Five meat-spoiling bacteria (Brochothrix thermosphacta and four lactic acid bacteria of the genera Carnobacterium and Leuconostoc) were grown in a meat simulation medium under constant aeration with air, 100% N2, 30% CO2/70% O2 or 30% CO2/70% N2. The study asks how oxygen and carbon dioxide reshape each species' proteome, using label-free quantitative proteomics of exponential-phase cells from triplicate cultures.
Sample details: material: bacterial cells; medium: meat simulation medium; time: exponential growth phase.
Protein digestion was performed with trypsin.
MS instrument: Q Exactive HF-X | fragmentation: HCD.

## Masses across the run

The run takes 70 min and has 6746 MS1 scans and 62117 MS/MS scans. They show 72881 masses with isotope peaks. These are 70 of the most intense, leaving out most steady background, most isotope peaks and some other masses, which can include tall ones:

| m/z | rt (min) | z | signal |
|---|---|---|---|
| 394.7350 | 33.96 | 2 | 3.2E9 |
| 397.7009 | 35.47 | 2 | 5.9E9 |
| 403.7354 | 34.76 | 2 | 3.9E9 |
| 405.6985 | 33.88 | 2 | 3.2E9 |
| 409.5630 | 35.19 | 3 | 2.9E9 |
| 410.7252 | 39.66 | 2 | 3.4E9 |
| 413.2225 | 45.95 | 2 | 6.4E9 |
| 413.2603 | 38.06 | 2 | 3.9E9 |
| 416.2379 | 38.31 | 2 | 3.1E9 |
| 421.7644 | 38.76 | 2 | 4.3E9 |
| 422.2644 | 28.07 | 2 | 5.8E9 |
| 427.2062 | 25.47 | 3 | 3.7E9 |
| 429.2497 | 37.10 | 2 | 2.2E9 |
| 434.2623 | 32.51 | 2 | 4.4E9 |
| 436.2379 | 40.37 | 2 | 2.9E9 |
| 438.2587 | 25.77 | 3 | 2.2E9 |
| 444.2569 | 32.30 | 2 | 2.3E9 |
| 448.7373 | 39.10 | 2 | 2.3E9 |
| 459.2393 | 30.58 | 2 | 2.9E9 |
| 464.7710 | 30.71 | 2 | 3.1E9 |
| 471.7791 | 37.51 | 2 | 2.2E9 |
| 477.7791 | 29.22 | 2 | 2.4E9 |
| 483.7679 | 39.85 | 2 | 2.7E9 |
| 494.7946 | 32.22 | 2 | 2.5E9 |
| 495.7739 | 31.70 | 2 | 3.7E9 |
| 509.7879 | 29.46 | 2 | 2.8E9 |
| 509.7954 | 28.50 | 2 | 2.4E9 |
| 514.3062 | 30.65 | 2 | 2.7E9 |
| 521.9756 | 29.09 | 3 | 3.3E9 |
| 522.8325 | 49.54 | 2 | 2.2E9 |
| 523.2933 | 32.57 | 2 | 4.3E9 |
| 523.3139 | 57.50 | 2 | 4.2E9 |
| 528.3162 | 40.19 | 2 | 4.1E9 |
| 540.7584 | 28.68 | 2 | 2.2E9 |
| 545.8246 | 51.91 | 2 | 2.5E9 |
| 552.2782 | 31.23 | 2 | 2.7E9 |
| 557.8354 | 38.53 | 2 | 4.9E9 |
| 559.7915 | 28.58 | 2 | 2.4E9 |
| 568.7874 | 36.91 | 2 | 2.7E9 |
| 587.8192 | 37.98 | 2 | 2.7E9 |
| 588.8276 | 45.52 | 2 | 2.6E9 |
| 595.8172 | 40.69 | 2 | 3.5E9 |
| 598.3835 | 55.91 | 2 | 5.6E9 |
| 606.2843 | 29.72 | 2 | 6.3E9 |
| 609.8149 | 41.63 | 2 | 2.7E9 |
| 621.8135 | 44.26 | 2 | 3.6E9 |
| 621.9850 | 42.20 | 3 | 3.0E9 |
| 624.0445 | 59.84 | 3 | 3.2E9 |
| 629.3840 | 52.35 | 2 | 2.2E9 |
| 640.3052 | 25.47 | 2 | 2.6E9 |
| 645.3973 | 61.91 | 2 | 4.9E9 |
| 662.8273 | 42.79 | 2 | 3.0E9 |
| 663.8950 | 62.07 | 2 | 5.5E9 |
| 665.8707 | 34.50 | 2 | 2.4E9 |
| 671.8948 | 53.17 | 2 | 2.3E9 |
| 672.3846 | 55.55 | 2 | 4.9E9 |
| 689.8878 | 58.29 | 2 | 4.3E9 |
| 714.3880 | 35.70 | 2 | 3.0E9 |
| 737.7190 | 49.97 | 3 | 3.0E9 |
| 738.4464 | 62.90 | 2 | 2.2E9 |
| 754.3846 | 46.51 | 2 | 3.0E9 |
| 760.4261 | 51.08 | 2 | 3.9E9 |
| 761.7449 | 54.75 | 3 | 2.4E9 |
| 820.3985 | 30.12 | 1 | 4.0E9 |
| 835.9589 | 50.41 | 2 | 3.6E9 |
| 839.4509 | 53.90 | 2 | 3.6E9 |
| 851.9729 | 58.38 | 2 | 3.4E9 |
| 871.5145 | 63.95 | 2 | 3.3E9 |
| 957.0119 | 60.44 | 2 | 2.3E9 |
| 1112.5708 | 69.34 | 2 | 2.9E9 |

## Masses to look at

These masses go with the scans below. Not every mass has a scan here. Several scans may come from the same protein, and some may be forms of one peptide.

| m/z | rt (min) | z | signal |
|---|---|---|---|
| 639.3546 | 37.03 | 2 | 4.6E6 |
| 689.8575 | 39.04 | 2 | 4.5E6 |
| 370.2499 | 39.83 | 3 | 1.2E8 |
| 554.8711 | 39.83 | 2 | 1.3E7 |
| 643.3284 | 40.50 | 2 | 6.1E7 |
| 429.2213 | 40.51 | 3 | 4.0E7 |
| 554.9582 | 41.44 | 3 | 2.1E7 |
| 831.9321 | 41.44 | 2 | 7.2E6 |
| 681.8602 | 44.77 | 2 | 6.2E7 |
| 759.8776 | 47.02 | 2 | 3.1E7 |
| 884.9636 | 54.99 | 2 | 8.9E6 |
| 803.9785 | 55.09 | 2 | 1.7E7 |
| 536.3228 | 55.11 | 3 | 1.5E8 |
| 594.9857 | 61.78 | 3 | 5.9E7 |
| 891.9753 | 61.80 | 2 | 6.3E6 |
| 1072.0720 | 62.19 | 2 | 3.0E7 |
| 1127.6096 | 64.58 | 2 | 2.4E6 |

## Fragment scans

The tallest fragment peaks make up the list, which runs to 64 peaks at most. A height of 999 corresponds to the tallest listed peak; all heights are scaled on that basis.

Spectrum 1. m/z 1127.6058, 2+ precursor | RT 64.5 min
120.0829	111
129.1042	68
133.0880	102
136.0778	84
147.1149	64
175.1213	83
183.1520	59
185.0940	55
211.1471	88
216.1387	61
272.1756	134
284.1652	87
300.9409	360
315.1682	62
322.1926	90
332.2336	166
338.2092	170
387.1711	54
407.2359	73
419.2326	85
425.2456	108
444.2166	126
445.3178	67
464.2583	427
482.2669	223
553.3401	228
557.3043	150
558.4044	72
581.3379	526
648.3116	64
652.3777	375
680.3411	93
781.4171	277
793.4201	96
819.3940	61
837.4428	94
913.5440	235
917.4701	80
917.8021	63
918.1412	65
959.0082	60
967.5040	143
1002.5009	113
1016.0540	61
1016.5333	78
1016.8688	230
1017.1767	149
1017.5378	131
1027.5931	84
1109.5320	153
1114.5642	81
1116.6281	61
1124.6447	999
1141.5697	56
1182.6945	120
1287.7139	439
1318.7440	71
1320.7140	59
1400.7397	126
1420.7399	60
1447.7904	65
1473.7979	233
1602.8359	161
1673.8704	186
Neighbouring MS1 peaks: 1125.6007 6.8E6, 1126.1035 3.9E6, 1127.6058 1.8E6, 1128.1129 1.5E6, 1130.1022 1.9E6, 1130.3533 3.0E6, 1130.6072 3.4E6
Fragment ions: 147.1149 [y1]; 332.2336 [y3]; 445.3178 [y4]; 558.4044 [y5]; 913.5440 [y8]; 1027.5931 [y9]; 1124.6447 [y10]; 1287.7139 [y11]; 1473.7979 [y12]; 1602.8359 [y13]; 1673.8704 [y14]; 837.4428 [y14^2]; 959.0082 [y17^2]; 338.2092 [b3]; 425.2456 [b4]; 482.2669 [b5]; 581.3379 [b6]; 652.3777 [b7]; 781.4171 [b8]; 967.5040 [b9]; 129.1042 [y1-H2O]; 407.2359 [b4-H2O]; 464.2583 [b5-H2O]; 553.3401 [a6]; 315.1682 [internal SGVA]; 387.1711 [internal AEW]; 136.0778 [Y immonium]
Sequence: [-17.0265]-QILSGVAEWYPNPEELIGKK, 99%
Source protein: Methionine--tRNA ligase (metG, A0AAW8R6U2)

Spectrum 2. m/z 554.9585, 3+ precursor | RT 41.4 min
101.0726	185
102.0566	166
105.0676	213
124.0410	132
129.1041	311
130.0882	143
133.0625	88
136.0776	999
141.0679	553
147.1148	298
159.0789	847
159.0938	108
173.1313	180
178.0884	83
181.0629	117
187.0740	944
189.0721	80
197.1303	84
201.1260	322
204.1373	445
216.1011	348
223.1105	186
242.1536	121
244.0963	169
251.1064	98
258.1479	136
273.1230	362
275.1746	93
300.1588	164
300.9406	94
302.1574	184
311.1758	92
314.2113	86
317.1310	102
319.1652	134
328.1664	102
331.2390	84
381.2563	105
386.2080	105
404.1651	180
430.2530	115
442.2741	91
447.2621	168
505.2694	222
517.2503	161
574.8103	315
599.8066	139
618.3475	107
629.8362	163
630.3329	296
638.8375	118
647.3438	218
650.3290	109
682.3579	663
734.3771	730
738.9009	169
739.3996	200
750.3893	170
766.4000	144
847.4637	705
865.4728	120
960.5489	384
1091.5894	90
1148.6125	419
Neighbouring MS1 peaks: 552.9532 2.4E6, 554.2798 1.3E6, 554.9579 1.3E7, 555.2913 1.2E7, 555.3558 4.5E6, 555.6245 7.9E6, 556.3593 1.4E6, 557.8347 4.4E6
Fragment ions: 147.1148 [y1]; 204.1373 [y2]; 319.1652 [y3]; 447.2621 [y4]; 647.3438 [y6]; 734.3771 [y7]; 847.4637 [y8]; 960.5489 [y9]; 1091.5894 [y10]; 1148.6125 [y11]; 574.8103 [y11^2]; 638.8375 [y12^2]; 682.3579 [y13^2]; 738.9009 [y14^2]; 187.0740 [b2]; 300.1588 [b3]; 129.1041 [y1-H2O]; 130.0882 [y1-NH3]; 629.8362 [y12-H2O^2]; 630.3329 [y12-NH3^2]; 159.0789 [a2]; 173.1313 [internal IS-CO]; 189.0721 [internal GM]; 201.1260 [internal IS]; 216.1011 [internal SQ]; 258.1479 [internal EK]; 273.1230 [internal SQG]; 302.1574 [internal GMI]; 314.2113 [internal ILS]; 317.1310 [internal QGM]; 386.2080 [internal ISQG]; 404.1651 [internal SQGM]; 101.0726 [Q immonium]; 102.0566 [E immonium]; 739.3996 [y14^2 13C]
Sequence: GEISQGMILSAEKDGK, 99%
Source protein: Methionine--tRNA ligase (metG, A0AAW8R6U2)

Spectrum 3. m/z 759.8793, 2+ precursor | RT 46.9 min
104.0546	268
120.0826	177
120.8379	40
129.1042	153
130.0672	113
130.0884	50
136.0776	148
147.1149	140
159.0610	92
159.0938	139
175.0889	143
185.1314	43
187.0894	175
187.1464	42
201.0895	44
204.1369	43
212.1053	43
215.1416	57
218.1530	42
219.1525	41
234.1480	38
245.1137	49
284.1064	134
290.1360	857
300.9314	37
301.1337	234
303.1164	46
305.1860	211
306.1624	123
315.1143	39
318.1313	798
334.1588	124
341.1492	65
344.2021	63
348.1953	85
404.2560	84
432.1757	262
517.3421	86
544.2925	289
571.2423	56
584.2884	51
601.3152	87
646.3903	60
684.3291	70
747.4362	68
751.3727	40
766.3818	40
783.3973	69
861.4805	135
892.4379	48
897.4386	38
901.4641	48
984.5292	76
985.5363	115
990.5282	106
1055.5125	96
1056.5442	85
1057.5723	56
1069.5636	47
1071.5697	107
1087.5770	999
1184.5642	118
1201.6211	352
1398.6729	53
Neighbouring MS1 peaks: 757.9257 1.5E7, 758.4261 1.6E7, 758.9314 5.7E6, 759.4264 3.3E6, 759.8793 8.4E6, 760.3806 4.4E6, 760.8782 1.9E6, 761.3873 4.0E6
Fragment ions: 147.1149 [y1]; 218.1530 [y2]; 305.1860 [y3]; 404.2560 [y4]; 517.3421 [y5]; 646.3903 [y6]; 747.4362 [y7]; 861.4805 [y8]; 990.5282 [y9]; 1087.5770 [y10]; 544.2925 [y10^2]; 1201.6211 [y11]; 601.3152 [y11^2]; 318.1313 [b2]; 432.1757 [b3]; 129.1042 [y1-H2O]; 130.0884 [y1-NH3]; 1069.5636 [y10-H2O]; 290.1360 [a2]; 212.1053 [internal NP]; 301.1337 [internal WN]; 341.1492 [internal NPE]; 571.2423 [internal PENTE]; 684.3291 [internal PENTEL]; 104.0546 [M immonium]; 159.0938 [W immonium]
Sequence: MWNPENTELVSAK, 99%
Source protein: Methionine--tRNA ligase (metG, A0AAW8R6U2)

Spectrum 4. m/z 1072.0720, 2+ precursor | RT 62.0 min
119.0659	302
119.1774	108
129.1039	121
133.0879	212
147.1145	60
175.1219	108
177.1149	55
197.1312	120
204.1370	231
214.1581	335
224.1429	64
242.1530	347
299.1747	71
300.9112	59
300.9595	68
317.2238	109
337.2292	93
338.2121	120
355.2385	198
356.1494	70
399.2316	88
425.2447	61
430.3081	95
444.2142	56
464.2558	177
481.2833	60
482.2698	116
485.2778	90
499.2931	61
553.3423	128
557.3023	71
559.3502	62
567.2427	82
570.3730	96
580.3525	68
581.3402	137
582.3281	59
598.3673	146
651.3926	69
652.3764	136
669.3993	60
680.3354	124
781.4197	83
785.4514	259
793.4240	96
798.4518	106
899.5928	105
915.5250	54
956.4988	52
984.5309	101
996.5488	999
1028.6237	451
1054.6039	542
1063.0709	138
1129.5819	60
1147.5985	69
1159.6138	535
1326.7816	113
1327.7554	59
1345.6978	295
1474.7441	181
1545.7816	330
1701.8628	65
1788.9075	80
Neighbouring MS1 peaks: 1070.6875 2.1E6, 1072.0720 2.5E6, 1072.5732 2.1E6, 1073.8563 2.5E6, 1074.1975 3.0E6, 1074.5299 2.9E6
Fragment ions: 147.1145 [y1]; 204.1370 [y2]; 317.2238 [y3]; 430.3081 [y4]; 559.3502 [y5]; 785.4514 [y7]; 996.5488 [y9]; 1159.6138 [y10]; 1345.6978 [y11]; 1474.7441 [y12]; 1545.7816 [y13]; 1701.8628 [y15]; 1788.9075 [y16]; 242.1530 [b2]; 355.2385 [b3]; 499.2931 [b5]; 598.3673 [b6]; 669.3993 [b7]; 798.4518 [b8]; 984.5309 [b9]; 1147.5985 [b10]; 129.1039 [y1-H2O]; 224.1429 [b2-H2O]; 337.2292 [b3-H2O]; 338.2121 [b3-NH3]; 425.2447 [b4-NH3]; 481.2833 [b5-H2O]; 482.2698 [b5-NH3]; 580.3525 [b6-H2O]; 581.3402 [b6-NH3]; 651.3926 [b7-H2O]; 652.3764 [b7-NH3]; 781.4197 [b8-NH3]; 1129.5819 [b10-H2O]; 214.1581 [a2]; 1063.0709 [parent-H2O^2]; 356.1494 [internal PEE]; 680.3354 [internal PNPEEL]
Sequence: QILSGVAEWYPNPEELIGK, 99%
Source protein: Methionine--tRNA ligase (metG, A0AAW8R6U2)

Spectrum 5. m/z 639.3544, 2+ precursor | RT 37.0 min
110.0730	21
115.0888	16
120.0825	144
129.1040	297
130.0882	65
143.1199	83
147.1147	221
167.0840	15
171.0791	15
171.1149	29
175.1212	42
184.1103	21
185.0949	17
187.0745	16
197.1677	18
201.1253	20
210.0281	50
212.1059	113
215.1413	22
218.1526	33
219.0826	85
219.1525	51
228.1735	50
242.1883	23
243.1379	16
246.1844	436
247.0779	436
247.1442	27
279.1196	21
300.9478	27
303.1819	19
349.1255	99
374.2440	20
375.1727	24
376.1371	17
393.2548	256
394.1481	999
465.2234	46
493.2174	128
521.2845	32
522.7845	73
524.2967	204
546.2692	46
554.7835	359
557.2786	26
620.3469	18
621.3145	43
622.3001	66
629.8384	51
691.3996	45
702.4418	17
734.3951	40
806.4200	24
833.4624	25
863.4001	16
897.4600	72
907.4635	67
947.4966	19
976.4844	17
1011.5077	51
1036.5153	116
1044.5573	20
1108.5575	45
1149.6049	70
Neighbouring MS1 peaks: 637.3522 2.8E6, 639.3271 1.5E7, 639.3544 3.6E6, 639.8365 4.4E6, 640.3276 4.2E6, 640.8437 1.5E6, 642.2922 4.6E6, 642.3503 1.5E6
Fragment ions: 175.1212 [y1]; 303.1819 [y2]; 691.3996 [y5]; 806.4200 [y6]; 907.4635 [y7]; 1036.5153 [y8]; 1149.6049 [y9]; 242.1883 [b2]; 120.0825 [F immonium]
Sequence: KLETDQFIQR, 90%
Source protein: MarR family transcriptional regulator (CKN69_06040, A0A2R8A2M2)
Probable co-eluting peptide: AVPNYNVM[+15.9949]GVAK/2 at m/z 639.84, with 147.1147 [y1]; 171.1149 [b2]; 218.1526 [y2]; 374.2440 [y4]; 521.2845 [y5]; 620.3469 [y6]; 734.3951 [y7]; 897.4600 [y8]; 1011.5077 [y9]; 1108.5575 [y10]

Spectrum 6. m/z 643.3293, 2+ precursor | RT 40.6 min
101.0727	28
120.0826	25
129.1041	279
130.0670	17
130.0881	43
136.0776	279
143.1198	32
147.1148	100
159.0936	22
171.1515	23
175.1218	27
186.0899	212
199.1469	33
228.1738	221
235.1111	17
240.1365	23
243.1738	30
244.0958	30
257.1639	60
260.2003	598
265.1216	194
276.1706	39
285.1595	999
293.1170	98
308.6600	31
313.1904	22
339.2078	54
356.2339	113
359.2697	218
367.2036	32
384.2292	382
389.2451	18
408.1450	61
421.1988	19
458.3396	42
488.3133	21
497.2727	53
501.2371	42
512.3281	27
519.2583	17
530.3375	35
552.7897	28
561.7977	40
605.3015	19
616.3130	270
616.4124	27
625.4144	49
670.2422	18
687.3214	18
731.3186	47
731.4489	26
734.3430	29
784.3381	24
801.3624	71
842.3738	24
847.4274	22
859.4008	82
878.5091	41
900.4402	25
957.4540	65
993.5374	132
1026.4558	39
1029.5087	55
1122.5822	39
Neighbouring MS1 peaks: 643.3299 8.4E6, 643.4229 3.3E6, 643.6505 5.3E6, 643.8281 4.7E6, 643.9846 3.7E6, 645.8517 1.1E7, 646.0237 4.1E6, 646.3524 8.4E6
Fragment ions: 147.1148 [y1]; 260.2003 [y2]; 389.2451 [y3]; 488.3133 [y4]; 616.4124 [y5]; 878.5091 [y7]; 993.5374 [y8]; 497.2727 [y8^2]; 1122.5822 [y9]; 561.7977 [y9^2]; 293.1170 [b2]; 408.1450 [b3]; 670.2422 [b5]; 1026.4558 [b8]; 129.1041 [y1-H2O]; 130.0881 [y1-NH3]; 243.1738 [y2-NH3]; 552.7897 [y9-H2O^2]; 265.1216 [a2]; 120.0826 [F immonium]; 136.0776 [Y immonium]
Sequence: YEDFDKVELK, 99%
Source protein: Methionine--tRNA ligase (metG, A0AAW8R6U2)
Probable co-eluting peptide: KADADWNVGIQDPNETR/3 at m/z 643.65, with 175.1218 [y1]; 276.1706 [y2]; 501.2371 [b5]; 519.2583 [y4]; 616.3130 [y5]; 687.3214 [b6]; 801.3624 [b7]; 859.4008 [y7]; 957.4540 [b9]; 1029.5087 [y9]

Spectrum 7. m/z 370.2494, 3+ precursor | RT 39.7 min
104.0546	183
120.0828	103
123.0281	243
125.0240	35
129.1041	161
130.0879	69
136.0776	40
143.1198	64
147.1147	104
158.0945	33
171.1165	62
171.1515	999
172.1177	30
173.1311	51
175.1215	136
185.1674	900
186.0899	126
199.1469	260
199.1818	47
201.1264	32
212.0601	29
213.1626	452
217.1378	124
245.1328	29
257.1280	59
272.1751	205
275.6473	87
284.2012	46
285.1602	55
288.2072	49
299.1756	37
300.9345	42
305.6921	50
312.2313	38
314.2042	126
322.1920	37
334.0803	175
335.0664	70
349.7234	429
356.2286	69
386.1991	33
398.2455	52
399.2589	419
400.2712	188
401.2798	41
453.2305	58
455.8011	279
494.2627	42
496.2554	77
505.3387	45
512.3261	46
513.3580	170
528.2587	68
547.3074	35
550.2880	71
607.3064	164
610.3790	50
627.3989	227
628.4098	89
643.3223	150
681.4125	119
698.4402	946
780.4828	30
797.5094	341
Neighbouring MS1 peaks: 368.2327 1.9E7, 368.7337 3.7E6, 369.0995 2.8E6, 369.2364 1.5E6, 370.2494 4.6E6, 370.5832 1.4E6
Fragment ions: 175.1215 [y1]; 272.1751 [y2]; 400.2712 [y3]; 513.3580 [y4]; 627.3989 [y5]; 314.2042 [y5^2]; 698.4402 [y6]; 349.7234 [y6^2]; 797.5094 [y7]; 399.2589 [y7^2]; 455.8011 [y8^2]; 505.3387 [y9^2]; 199.1469 [b2]; 312.2313 [b3]; 158.0945 [y1-NH3]; 610.3790 [y5-NH3]; 305.6921 [y5-NH3^2]; 681.4125 [y6-NH3]; 780.4828 [y7-NH3]; 171.1515 [a2]; 143.1198 [internal VA-CO]; 171.1165 [internal VA]; 185.1674 [internal VI-CO]; 186.0899 [internal AN]; 213.1626 [internal VI]; 284.2012 [internal IVA]; 285.1602 [internal VAN]; 299.1756 [internal ANL]; 398.2455 [internal IVAN]
Sequence: VVIVANLKPR, 99%
Source protein: Methionine--tRNA ligase (metG, A0AAW8R6U2)

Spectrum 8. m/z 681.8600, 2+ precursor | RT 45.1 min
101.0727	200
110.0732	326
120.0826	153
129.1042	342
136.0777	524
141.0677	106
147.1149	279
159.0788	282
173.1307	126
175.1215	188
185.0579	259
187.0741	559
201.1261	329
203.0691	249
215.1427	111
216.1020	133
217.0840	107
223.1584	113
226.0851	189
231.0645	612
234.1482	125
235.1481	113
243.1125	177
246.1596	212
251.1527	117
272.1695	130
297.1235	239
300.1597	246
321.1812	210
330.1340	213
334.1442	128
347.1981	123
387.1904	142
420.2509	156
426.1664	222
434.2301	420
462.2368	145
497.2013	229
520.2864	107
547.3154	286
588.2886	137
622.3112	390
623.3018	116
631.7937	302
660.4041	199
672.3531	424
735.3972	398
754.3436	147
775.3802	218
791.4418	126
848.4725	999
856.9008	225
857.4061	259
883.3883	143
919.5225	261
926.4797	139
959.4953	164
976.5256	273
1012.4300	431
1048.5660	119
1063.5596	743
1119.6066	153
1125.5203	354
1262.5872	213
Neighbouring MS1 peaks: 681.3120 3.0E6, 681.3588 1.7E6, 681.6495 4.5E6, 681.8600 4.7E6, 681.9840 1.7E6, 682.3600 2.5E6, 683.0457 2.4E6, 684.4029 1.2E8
Compared with scan 2, the neutral mass is about 300.15 Da lighter. Recurring here: scan 2's b2, b3 and y1. Moved by the same mass: that scan's y6 to 347.1981 (y3 here), y7 to 434.2301 (y4 here), y8 to 547.3154 (y5 here), y9 to 660.4041 (y6 here), y10 to 791.4418 (y7 here).
Fragment ions: 147.1149 [y1]; 347.1981 [y3]; 434.2301 [y4]; 547.3154 [y5]; 660.4041 [y6]; 791.4418 [y7]; 848.4725 [y8]; 976.5256 [y9]; 1063.5596 [y10]; 187.0741 [b2]; 300.1597 [b3]; 387.1904 [b4]; 129.1042 [y1-H2O]; 959.4953 [y9-NH3]; 159.0788 [a2]; 101.0727 [Q immonium]
Sequence: GEISQGMILSAEK, 99%
Source protein: Methionine--tRNA ligase (metG, A0AAW8R6U2)

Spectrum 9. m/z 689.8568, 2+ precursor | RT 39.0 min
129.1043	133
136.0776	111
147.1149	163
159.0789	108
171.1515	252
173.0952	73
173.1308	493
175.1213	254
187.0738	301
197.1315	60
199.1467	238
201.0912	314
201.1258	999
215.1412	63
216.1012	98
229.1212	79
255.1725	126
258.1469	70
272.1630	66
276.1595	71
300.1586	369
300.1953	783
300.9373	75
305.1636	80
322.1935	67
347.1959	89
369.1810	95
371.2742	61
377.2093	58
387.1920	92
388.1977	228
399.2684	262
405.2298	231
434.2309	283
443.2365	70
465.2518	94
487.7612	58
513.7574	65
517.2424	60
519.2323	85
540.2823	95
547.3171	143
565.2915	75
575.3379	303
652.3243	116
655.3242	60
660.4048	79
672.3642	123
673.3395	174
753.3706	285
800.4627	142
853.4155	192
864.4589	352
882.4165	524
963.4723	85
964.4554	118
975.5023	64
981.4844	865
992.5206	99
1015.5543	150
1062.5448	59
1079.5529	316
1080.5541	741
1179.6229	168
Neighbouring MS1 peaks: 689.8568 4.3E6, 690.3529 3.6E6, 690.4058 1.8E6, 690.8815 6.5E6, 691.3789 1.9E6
Compared with scan 8, the neutral mass is about 15.99 Da heavier. The peaks in common include that scan's b2, b3, b4, y1, y3, y4, y5 and y6. Moved by the same mass: scan 8's y8 to 864.4589, y9 to 992.5206, y10 to 1079.5529.
Fragment ions: 147.1149 [y1]; 276.1595 [y2]; 347.1959 [y3]; 434.2309 [y4]; 547.3171 [y5]; 660.4048 [y6]; 864.4589 [y8]; 992.5206 [y9]; 1079.5529 [y10]; 540.2823 [y10^2]; 187.0738 [b2]; 300.1586 [b3]; 387.1920 [b4]; 129.1043 [y1-H2O]; 258.1469 [y2-H2O]; 322.1935 [y6-NH3^2]; 800.4627 [y8-CH4SO]; 975.5023 [y9-NH3]; 487.7612 [y9-H2O^2]; 1015.5543 [y10-CH4SO]; 369.1810 [b4-H2O]; 159.0789 [a2]; 272.1630 [a3]
Sequence: GEISQGM[+15.9949]ILSAEK, 99%
Source protein: Methionine--tRNA ligase (metG, A0AAW8R6U2)
Probable co-eluting peptide: SLVVVETSSTTEK/2 at m/z 690.38, with 201.1258 [b2]; 300.1953 [b3]; 377.2093 [y3]; 399.2684 [b4]; 565.2915 [y5]; 652.3243 [y6]; 753.3706 [y7]; 882.4165 [y8]; 981.4844 [y9]; 1080.5541 [y10]; 1179.6229 [y11]

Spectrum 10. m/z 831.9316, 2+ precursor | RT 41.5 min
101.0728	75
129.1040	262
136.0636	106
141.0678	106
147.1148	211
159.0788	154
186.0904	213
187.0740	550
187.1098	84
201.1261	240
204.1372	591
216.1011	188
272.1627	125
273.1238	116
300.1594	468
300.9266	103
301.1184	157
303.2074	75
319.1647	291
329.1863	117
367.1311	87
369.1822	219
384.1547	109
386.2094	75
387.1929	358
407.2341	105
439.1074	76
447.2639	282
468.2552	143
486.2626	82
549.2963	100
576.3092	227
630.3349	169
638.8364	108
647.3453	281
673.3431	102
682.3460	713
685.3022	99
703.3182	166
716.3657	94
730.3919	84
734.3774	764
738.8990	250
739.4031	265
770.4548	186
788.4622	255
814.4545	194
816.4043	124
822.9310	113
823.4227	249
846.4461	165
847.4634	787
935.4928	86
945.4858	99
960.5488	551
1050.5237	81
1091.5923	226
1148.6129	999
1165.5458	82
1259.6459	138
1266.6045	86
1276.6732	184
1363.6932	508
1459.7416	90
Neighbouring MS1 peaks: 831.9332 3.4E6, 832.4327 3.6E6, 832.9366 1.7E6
Same neutral mass as scan 2, in a different charge state and at about the same time. The peaks in common include that scan's y6, y7, y8, y9, y10, y11, y12^2 and y14^2.
Fragment ions: 147.1148 [y1]; 204.1372 [y2]; 319.1647 [y3]; 447.2639 [y4]; 576.3092 [y5]; 647.3453 [y6]; 734.3774 [y7]; 847.4634 [y8]; 960.5488 [y9]; 1091.5923 [y10]; 1148.6129 [y11]; 1276.6732 [y12]; 638.8364 [y12^2]; 738.8990 [y14^2]; 187.0740 [b2]; 300.1594 [b3]; 387.1929 [b4]; 703.3182 [b7]; 816.4043 [b8]; 1459.7416 [b14]; 129.1040 [y1-H2O]; 187.1098 [y2-NH3]; 716.3657 [y7-H2O]; 1259.6459 [y12-NH3]; 730.3919 [y14-NH3^2]; 369.1822 [b4-H2O]; 685.3022 [b7-H2O]; 159.0788 [a2]; 272.1627 [a3]; 822.9310 [parent-H2O^2]; 823.4227 [parent-NH3^2]; 186.0904 [internal QG]; 201.1261 [internal IS]; 216.1011 [internal SQ]; 273.1238 [internal SQG]; 329.1863 [internal ISQ]; 386.2094 [internal ISQG]; 101.0728 [Q immonium]; 739.4031 [y14^2 13C]
Sequence: GEISQGMILSAEKDGK, 99%
Source protein: Methionine--tRNA ligase (metG, A0AAW8R6U2)

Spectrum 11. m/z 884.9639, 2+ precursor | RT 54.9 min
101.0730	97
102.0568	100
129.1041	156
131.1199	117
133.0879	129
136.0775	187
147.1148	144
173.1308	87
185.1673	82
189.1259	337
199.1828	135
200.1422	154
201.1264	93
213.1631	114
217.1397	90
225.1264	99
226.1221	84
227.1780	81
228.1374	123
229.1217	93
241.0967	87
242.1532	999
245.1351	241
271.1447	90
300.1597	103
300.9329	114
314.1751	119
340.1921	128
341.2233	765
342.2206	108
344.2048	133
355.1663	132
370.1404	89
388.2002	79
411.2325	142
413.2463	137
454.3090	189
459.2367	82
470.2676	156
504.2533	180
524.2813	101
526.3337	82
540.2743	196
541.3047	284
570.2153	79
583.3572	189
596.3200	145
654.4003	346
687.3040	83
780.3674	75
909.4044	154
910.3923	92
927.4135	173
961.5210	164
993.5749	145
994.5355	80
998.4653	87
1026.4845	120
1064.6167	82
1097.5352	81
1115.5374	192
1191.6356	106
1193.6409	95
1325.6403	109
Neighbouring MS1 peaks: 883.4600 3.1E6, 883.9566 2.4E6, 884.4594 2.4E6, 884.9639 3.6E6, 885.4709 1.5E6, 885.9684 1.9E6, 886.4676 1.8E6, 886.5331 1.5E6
Fragment ions: 189.1259 [y2]; 1115.5374 [y11]; 242.1532 [b2]; 341.2233 [b3]; 454.3090 [b4]; 583.3572 [b5]; 993.5749 [b9]; 1064.6167 [b10]; 300.1597 [y3-H2O]; 687.3040 [y7-H2O]; 1097.5352 [y11-H2O]; 225.1264 [b2-NH3]; 314.1751 [internal IEA]; 340.1921 [internal PLE]; 411.2325 [internal IEAP]; 413.2463 [internal VIEA]; 470.2676 [internal QVIE]; 540.2743 [internal PLEAE]; 101.0730 [Q immonium]; 102.0568 [E immonium]
Sequence: LQVIEAPLEAENGSEVA, 99%
Source protein: Methionine--tRNA ligase (metG, A0AAW8R6U2)

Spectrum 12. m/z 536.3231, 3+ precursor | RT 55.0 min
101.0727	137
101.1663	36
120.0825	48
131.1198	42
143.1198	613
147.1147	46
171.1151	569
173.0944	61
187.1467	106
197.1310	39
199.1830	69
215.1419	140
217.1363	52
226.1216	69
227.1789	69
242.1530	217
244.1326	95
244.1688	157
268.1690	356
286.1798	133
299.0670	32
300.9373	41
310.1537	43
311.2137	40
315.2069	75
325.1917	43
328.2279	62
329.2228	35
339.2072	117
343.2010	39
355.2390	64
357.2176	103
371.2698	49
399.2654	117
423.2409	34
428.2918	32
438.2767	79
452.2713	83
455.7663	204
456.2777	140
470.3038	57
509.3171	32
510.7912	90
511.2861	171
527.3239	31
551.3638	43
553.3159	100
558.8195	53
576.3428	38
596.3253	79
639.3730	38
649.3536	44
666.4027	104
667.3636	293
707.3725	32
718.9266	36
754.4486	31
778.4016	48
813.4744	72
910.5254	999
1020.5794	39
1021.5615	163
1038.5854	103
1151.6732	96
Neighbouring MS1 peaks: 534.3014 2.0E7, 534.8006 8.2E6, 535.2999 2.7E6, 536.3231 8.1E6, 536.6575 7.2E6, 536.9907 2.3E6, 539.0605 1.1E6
Fragment ions: 147.1147 [y1]; 244.1688 [y2]; 315.2069 [y3]; 452.2713 [y4]; 553.3159 [y5]; 666.4027 [y6]; 813.4744 [y7]; 910.5254 [y8]; 455.7663 [y8^2]; 1038.5854 [y9]; 1151.6732 [y10]; 576.3428 [y10^2]; 718.9266 [y13^2]; 754.4486 [y14^2]; 171.1151 [b2]; 242.1530 [b3]; 343.2010 [b4]; 1020.5794 [y9-H2O]; 1021.5615 [y9-NH3]; 510.7912 [y9-H2O^2]; 511.2861 [y9-NH3^2]; 325.1917 [b4-H2O]; 438.2767 [b5-H2O]; 551.3638 [b6-H2O]; 143.1198 [a2]; 173.0944 [internal AT]; 187.1467 [internal TL-CO]; 197.1310 [internal TL-H2O]; 199.1830 [internal LL-CO]; 215.1419 [internal TL]; 226.1216 [internal QP]; 227.1789 [internal LL]; 244.1326 [internal AAT]; 268.1690 [internal ATL-H2O]; 286.1798 [internal ATL]; 310.1537 [internal THA]; 328.2279 [internal TLL]; 339.2072 [internal LQP]; 355.2390 [internal LLQ]; 357.2176 [internal AATL]; 399.2654 [internal ATLL]; 423.2409 [internal LTHA]; 596.3253 [internal PFLTH]; 667.3636 [internal PFLTHA]; 101.0727 [Q immonium]; 120.0825 [F immonium]
Sequence: VAATLLQPFLTHAPK, 99%
Source protein: Methionine--tRNA ligase (metG, A0AAW8R6U2)

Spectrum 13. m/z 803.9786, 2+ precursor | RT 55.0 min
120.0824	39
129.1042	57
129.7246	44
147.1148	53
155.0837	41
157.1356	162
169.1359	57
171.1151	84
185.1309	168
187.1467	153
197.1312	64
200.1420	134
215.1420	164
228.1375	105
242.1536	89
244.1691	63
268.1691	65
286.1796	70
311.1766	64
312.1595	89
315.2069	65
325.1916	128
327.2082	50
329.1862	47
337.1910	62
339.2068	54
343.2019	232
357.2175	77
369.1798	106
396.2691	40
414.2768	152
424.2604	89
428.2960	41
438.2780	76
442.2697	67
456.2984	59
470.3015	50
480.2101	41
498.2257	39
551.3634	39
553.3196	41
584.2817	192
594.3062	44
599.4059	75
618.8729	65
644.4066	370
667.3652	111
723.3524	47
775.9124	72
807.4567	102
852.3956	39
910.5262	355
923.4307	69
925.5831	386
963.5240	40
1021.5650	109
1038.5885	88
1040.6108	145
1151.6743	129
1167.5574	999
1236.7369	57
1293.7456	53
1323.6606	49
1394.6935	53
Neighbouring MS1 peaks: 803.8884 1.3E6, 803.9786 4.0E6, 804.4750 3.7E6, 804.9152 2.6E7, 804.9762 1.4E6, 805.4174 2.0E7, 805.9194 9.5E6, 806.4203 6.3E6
The same neutral mass as scan 12, at another charge and at about the same time. Shared peaks include that scan's b4, y1, y2, y3, y5, y8, y9 and y10.
Fragment ions: 147.1148 [y1]; 244.1691 [y2]; 315.2069 [y3]; 553.3196 [y5]; 910.5262 [y8]; 1038.5885 [y9]; 1151.6743 [y10]; 171.1151 [b2]; 242.1536 [b3]; 343.2019 [b4]; 129.1042 [y1-H2O]; 1021.5650 [y9-NH3]; 325.1916 [b4-H2O]; 438.2780 [b5-H2O]; 551.3634 [b6-H2O]; 339.2068 [internal LQP]; 357.2175 [internal AATL]; 667.3652 [internal PFLTHA]; 120.0824 [F immonium]
Sequence: VAATLLQPFLTHAPK, 99%
Source protein: Methionine--tRNA ligase (metG, A0AAW8R6U2)
Probable co-eluting peptide: TLAGVPFAEEFGNTR/2 at m/z 804.92, with 215.1420 [b2]; 286.1796 [b3]; 442.2697 [b5]; 594.3062 [y5]; 723.3524 [y6]; 852.3956 [y7]; 923.4307 [y8]; 1167.5574 [y10]; 1394.6935 [y13]

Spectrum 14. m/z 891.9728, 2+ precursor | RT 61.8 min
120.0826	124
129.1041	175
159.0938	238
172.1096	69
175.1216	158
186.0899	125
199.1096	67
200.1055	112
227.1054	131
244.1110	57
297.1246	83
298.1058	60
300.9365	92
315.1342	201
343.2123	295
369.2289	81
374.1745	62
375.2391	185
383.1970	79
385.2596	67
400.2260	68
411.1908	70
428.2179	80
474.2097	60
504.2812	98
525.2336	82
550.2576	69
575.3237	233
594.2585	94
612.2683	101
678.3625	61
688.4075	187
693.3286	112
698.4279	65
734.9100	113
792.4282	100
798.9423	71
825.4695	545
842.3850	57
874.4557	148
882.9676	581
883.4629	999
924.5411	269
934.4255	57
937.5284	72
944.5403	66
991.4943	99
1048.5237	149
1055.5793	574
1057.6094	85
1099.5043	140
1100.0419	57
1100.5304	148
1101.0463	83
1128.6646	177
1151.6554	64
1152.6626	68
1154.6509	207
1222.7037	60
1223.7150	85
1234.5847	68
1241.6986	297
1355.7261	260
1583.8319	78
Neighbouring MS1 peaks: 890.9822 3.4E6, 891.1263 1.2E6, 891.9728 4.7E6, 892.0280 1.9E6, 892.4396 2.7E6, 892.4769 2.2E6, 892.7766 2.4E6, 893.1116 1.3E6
Fragment ions: 175.1216 [y1]; 375.2391 [y3]; 504.2812 [y4]; 575.3237 [y5]; 688.4075 [y6]; 825.4695 [y7]; 924.5411 [y8]; 1055.5793 [y9]; 1154.6509 [y10]; 1355.7261 [y12]; 678.3625 [y12^2]; 734.9100 [y13^2]; 1583.8319 [y14]; 792.4282 [y14^2]; 200.1055 [b2]; 315.1342 [b3]; 428.2179 [b4]; 297.1246 [b3-H2O]; 298.1058 [b3-NH3]; 411.1908 [b4-NH3]; 525.2336 [b5-NH3]; 612.2683 [b6-NH3]; 842.3850 [b8-NH3]; 172.1096 [a2]; 400.2260 [a4]; 882.9676 [parent-H2O^2]; 883.4629 [parent-NH3^2]
Sequence: QADLNSVMVHLAESLR, 99%
Source protein: Methionine--tRNA ligase (metG, A0AAW8R6U2)

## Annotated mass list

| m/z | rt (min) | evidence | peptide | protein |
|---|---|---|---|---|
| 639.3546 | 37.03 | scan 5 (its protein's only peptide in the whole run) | KLETDQFIQR | MarR family transcriptional regulator (A0A2R8A2M2) (rests on one peptide) |
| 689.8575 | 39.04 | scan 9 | GEISQGM[+15.9949]ILSAEK | metG |
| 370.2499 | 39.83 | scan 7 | VVIVANLKPR | metG |
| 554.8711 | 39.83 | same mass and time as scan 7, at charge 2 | VVIVANLKPR | metG |
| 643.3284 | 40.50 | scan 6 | YEDFDKVELK | metG |
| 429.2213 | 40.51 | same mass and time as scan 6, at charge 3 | YEDFDKVELK | metG |
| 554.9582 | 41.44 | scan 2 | GEISQGMILSAEKDGK | metG |
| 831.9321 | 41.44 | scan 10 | GEISQGMILSAEKDGK | metG |
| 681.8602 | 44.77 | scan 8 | GEISQGMILSAEK | metG |
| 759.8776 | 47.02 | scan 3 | MWNPENTELVSAK | metG |
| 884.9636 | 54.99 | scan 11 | LQVIEAPLEAENGSEVA | metG |
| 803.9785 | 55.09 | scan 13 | VAATLLQPFLTHAPK | metG |
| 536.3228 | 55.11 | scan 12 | VAATLLQPFLTHAPK | metG |
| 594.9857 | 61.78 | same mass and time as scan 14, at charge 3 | QADLNSVMVHLAESLR | metG |
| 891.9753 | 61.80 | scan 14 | QADLNSVMVHLAESLR | metG |
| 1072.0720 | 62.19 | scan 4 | QILSGVAEWYPNPEELIGK | metG |
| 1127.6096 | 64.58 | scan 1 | [-17.0265]-QILSGVAEWYPNPEELIGKK | metG |

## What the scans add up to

- Scans 1, 2, 3, 4, 6, 7, 8, 9, 10, 11, 12, 13 and 14: 10 peptides of Methionine--tRNA ligase (metG, A0AAW8R6U2). These scans cover residues 451-481, 552-564, 570-579, 609-638 and 642-674 of its 674 residues.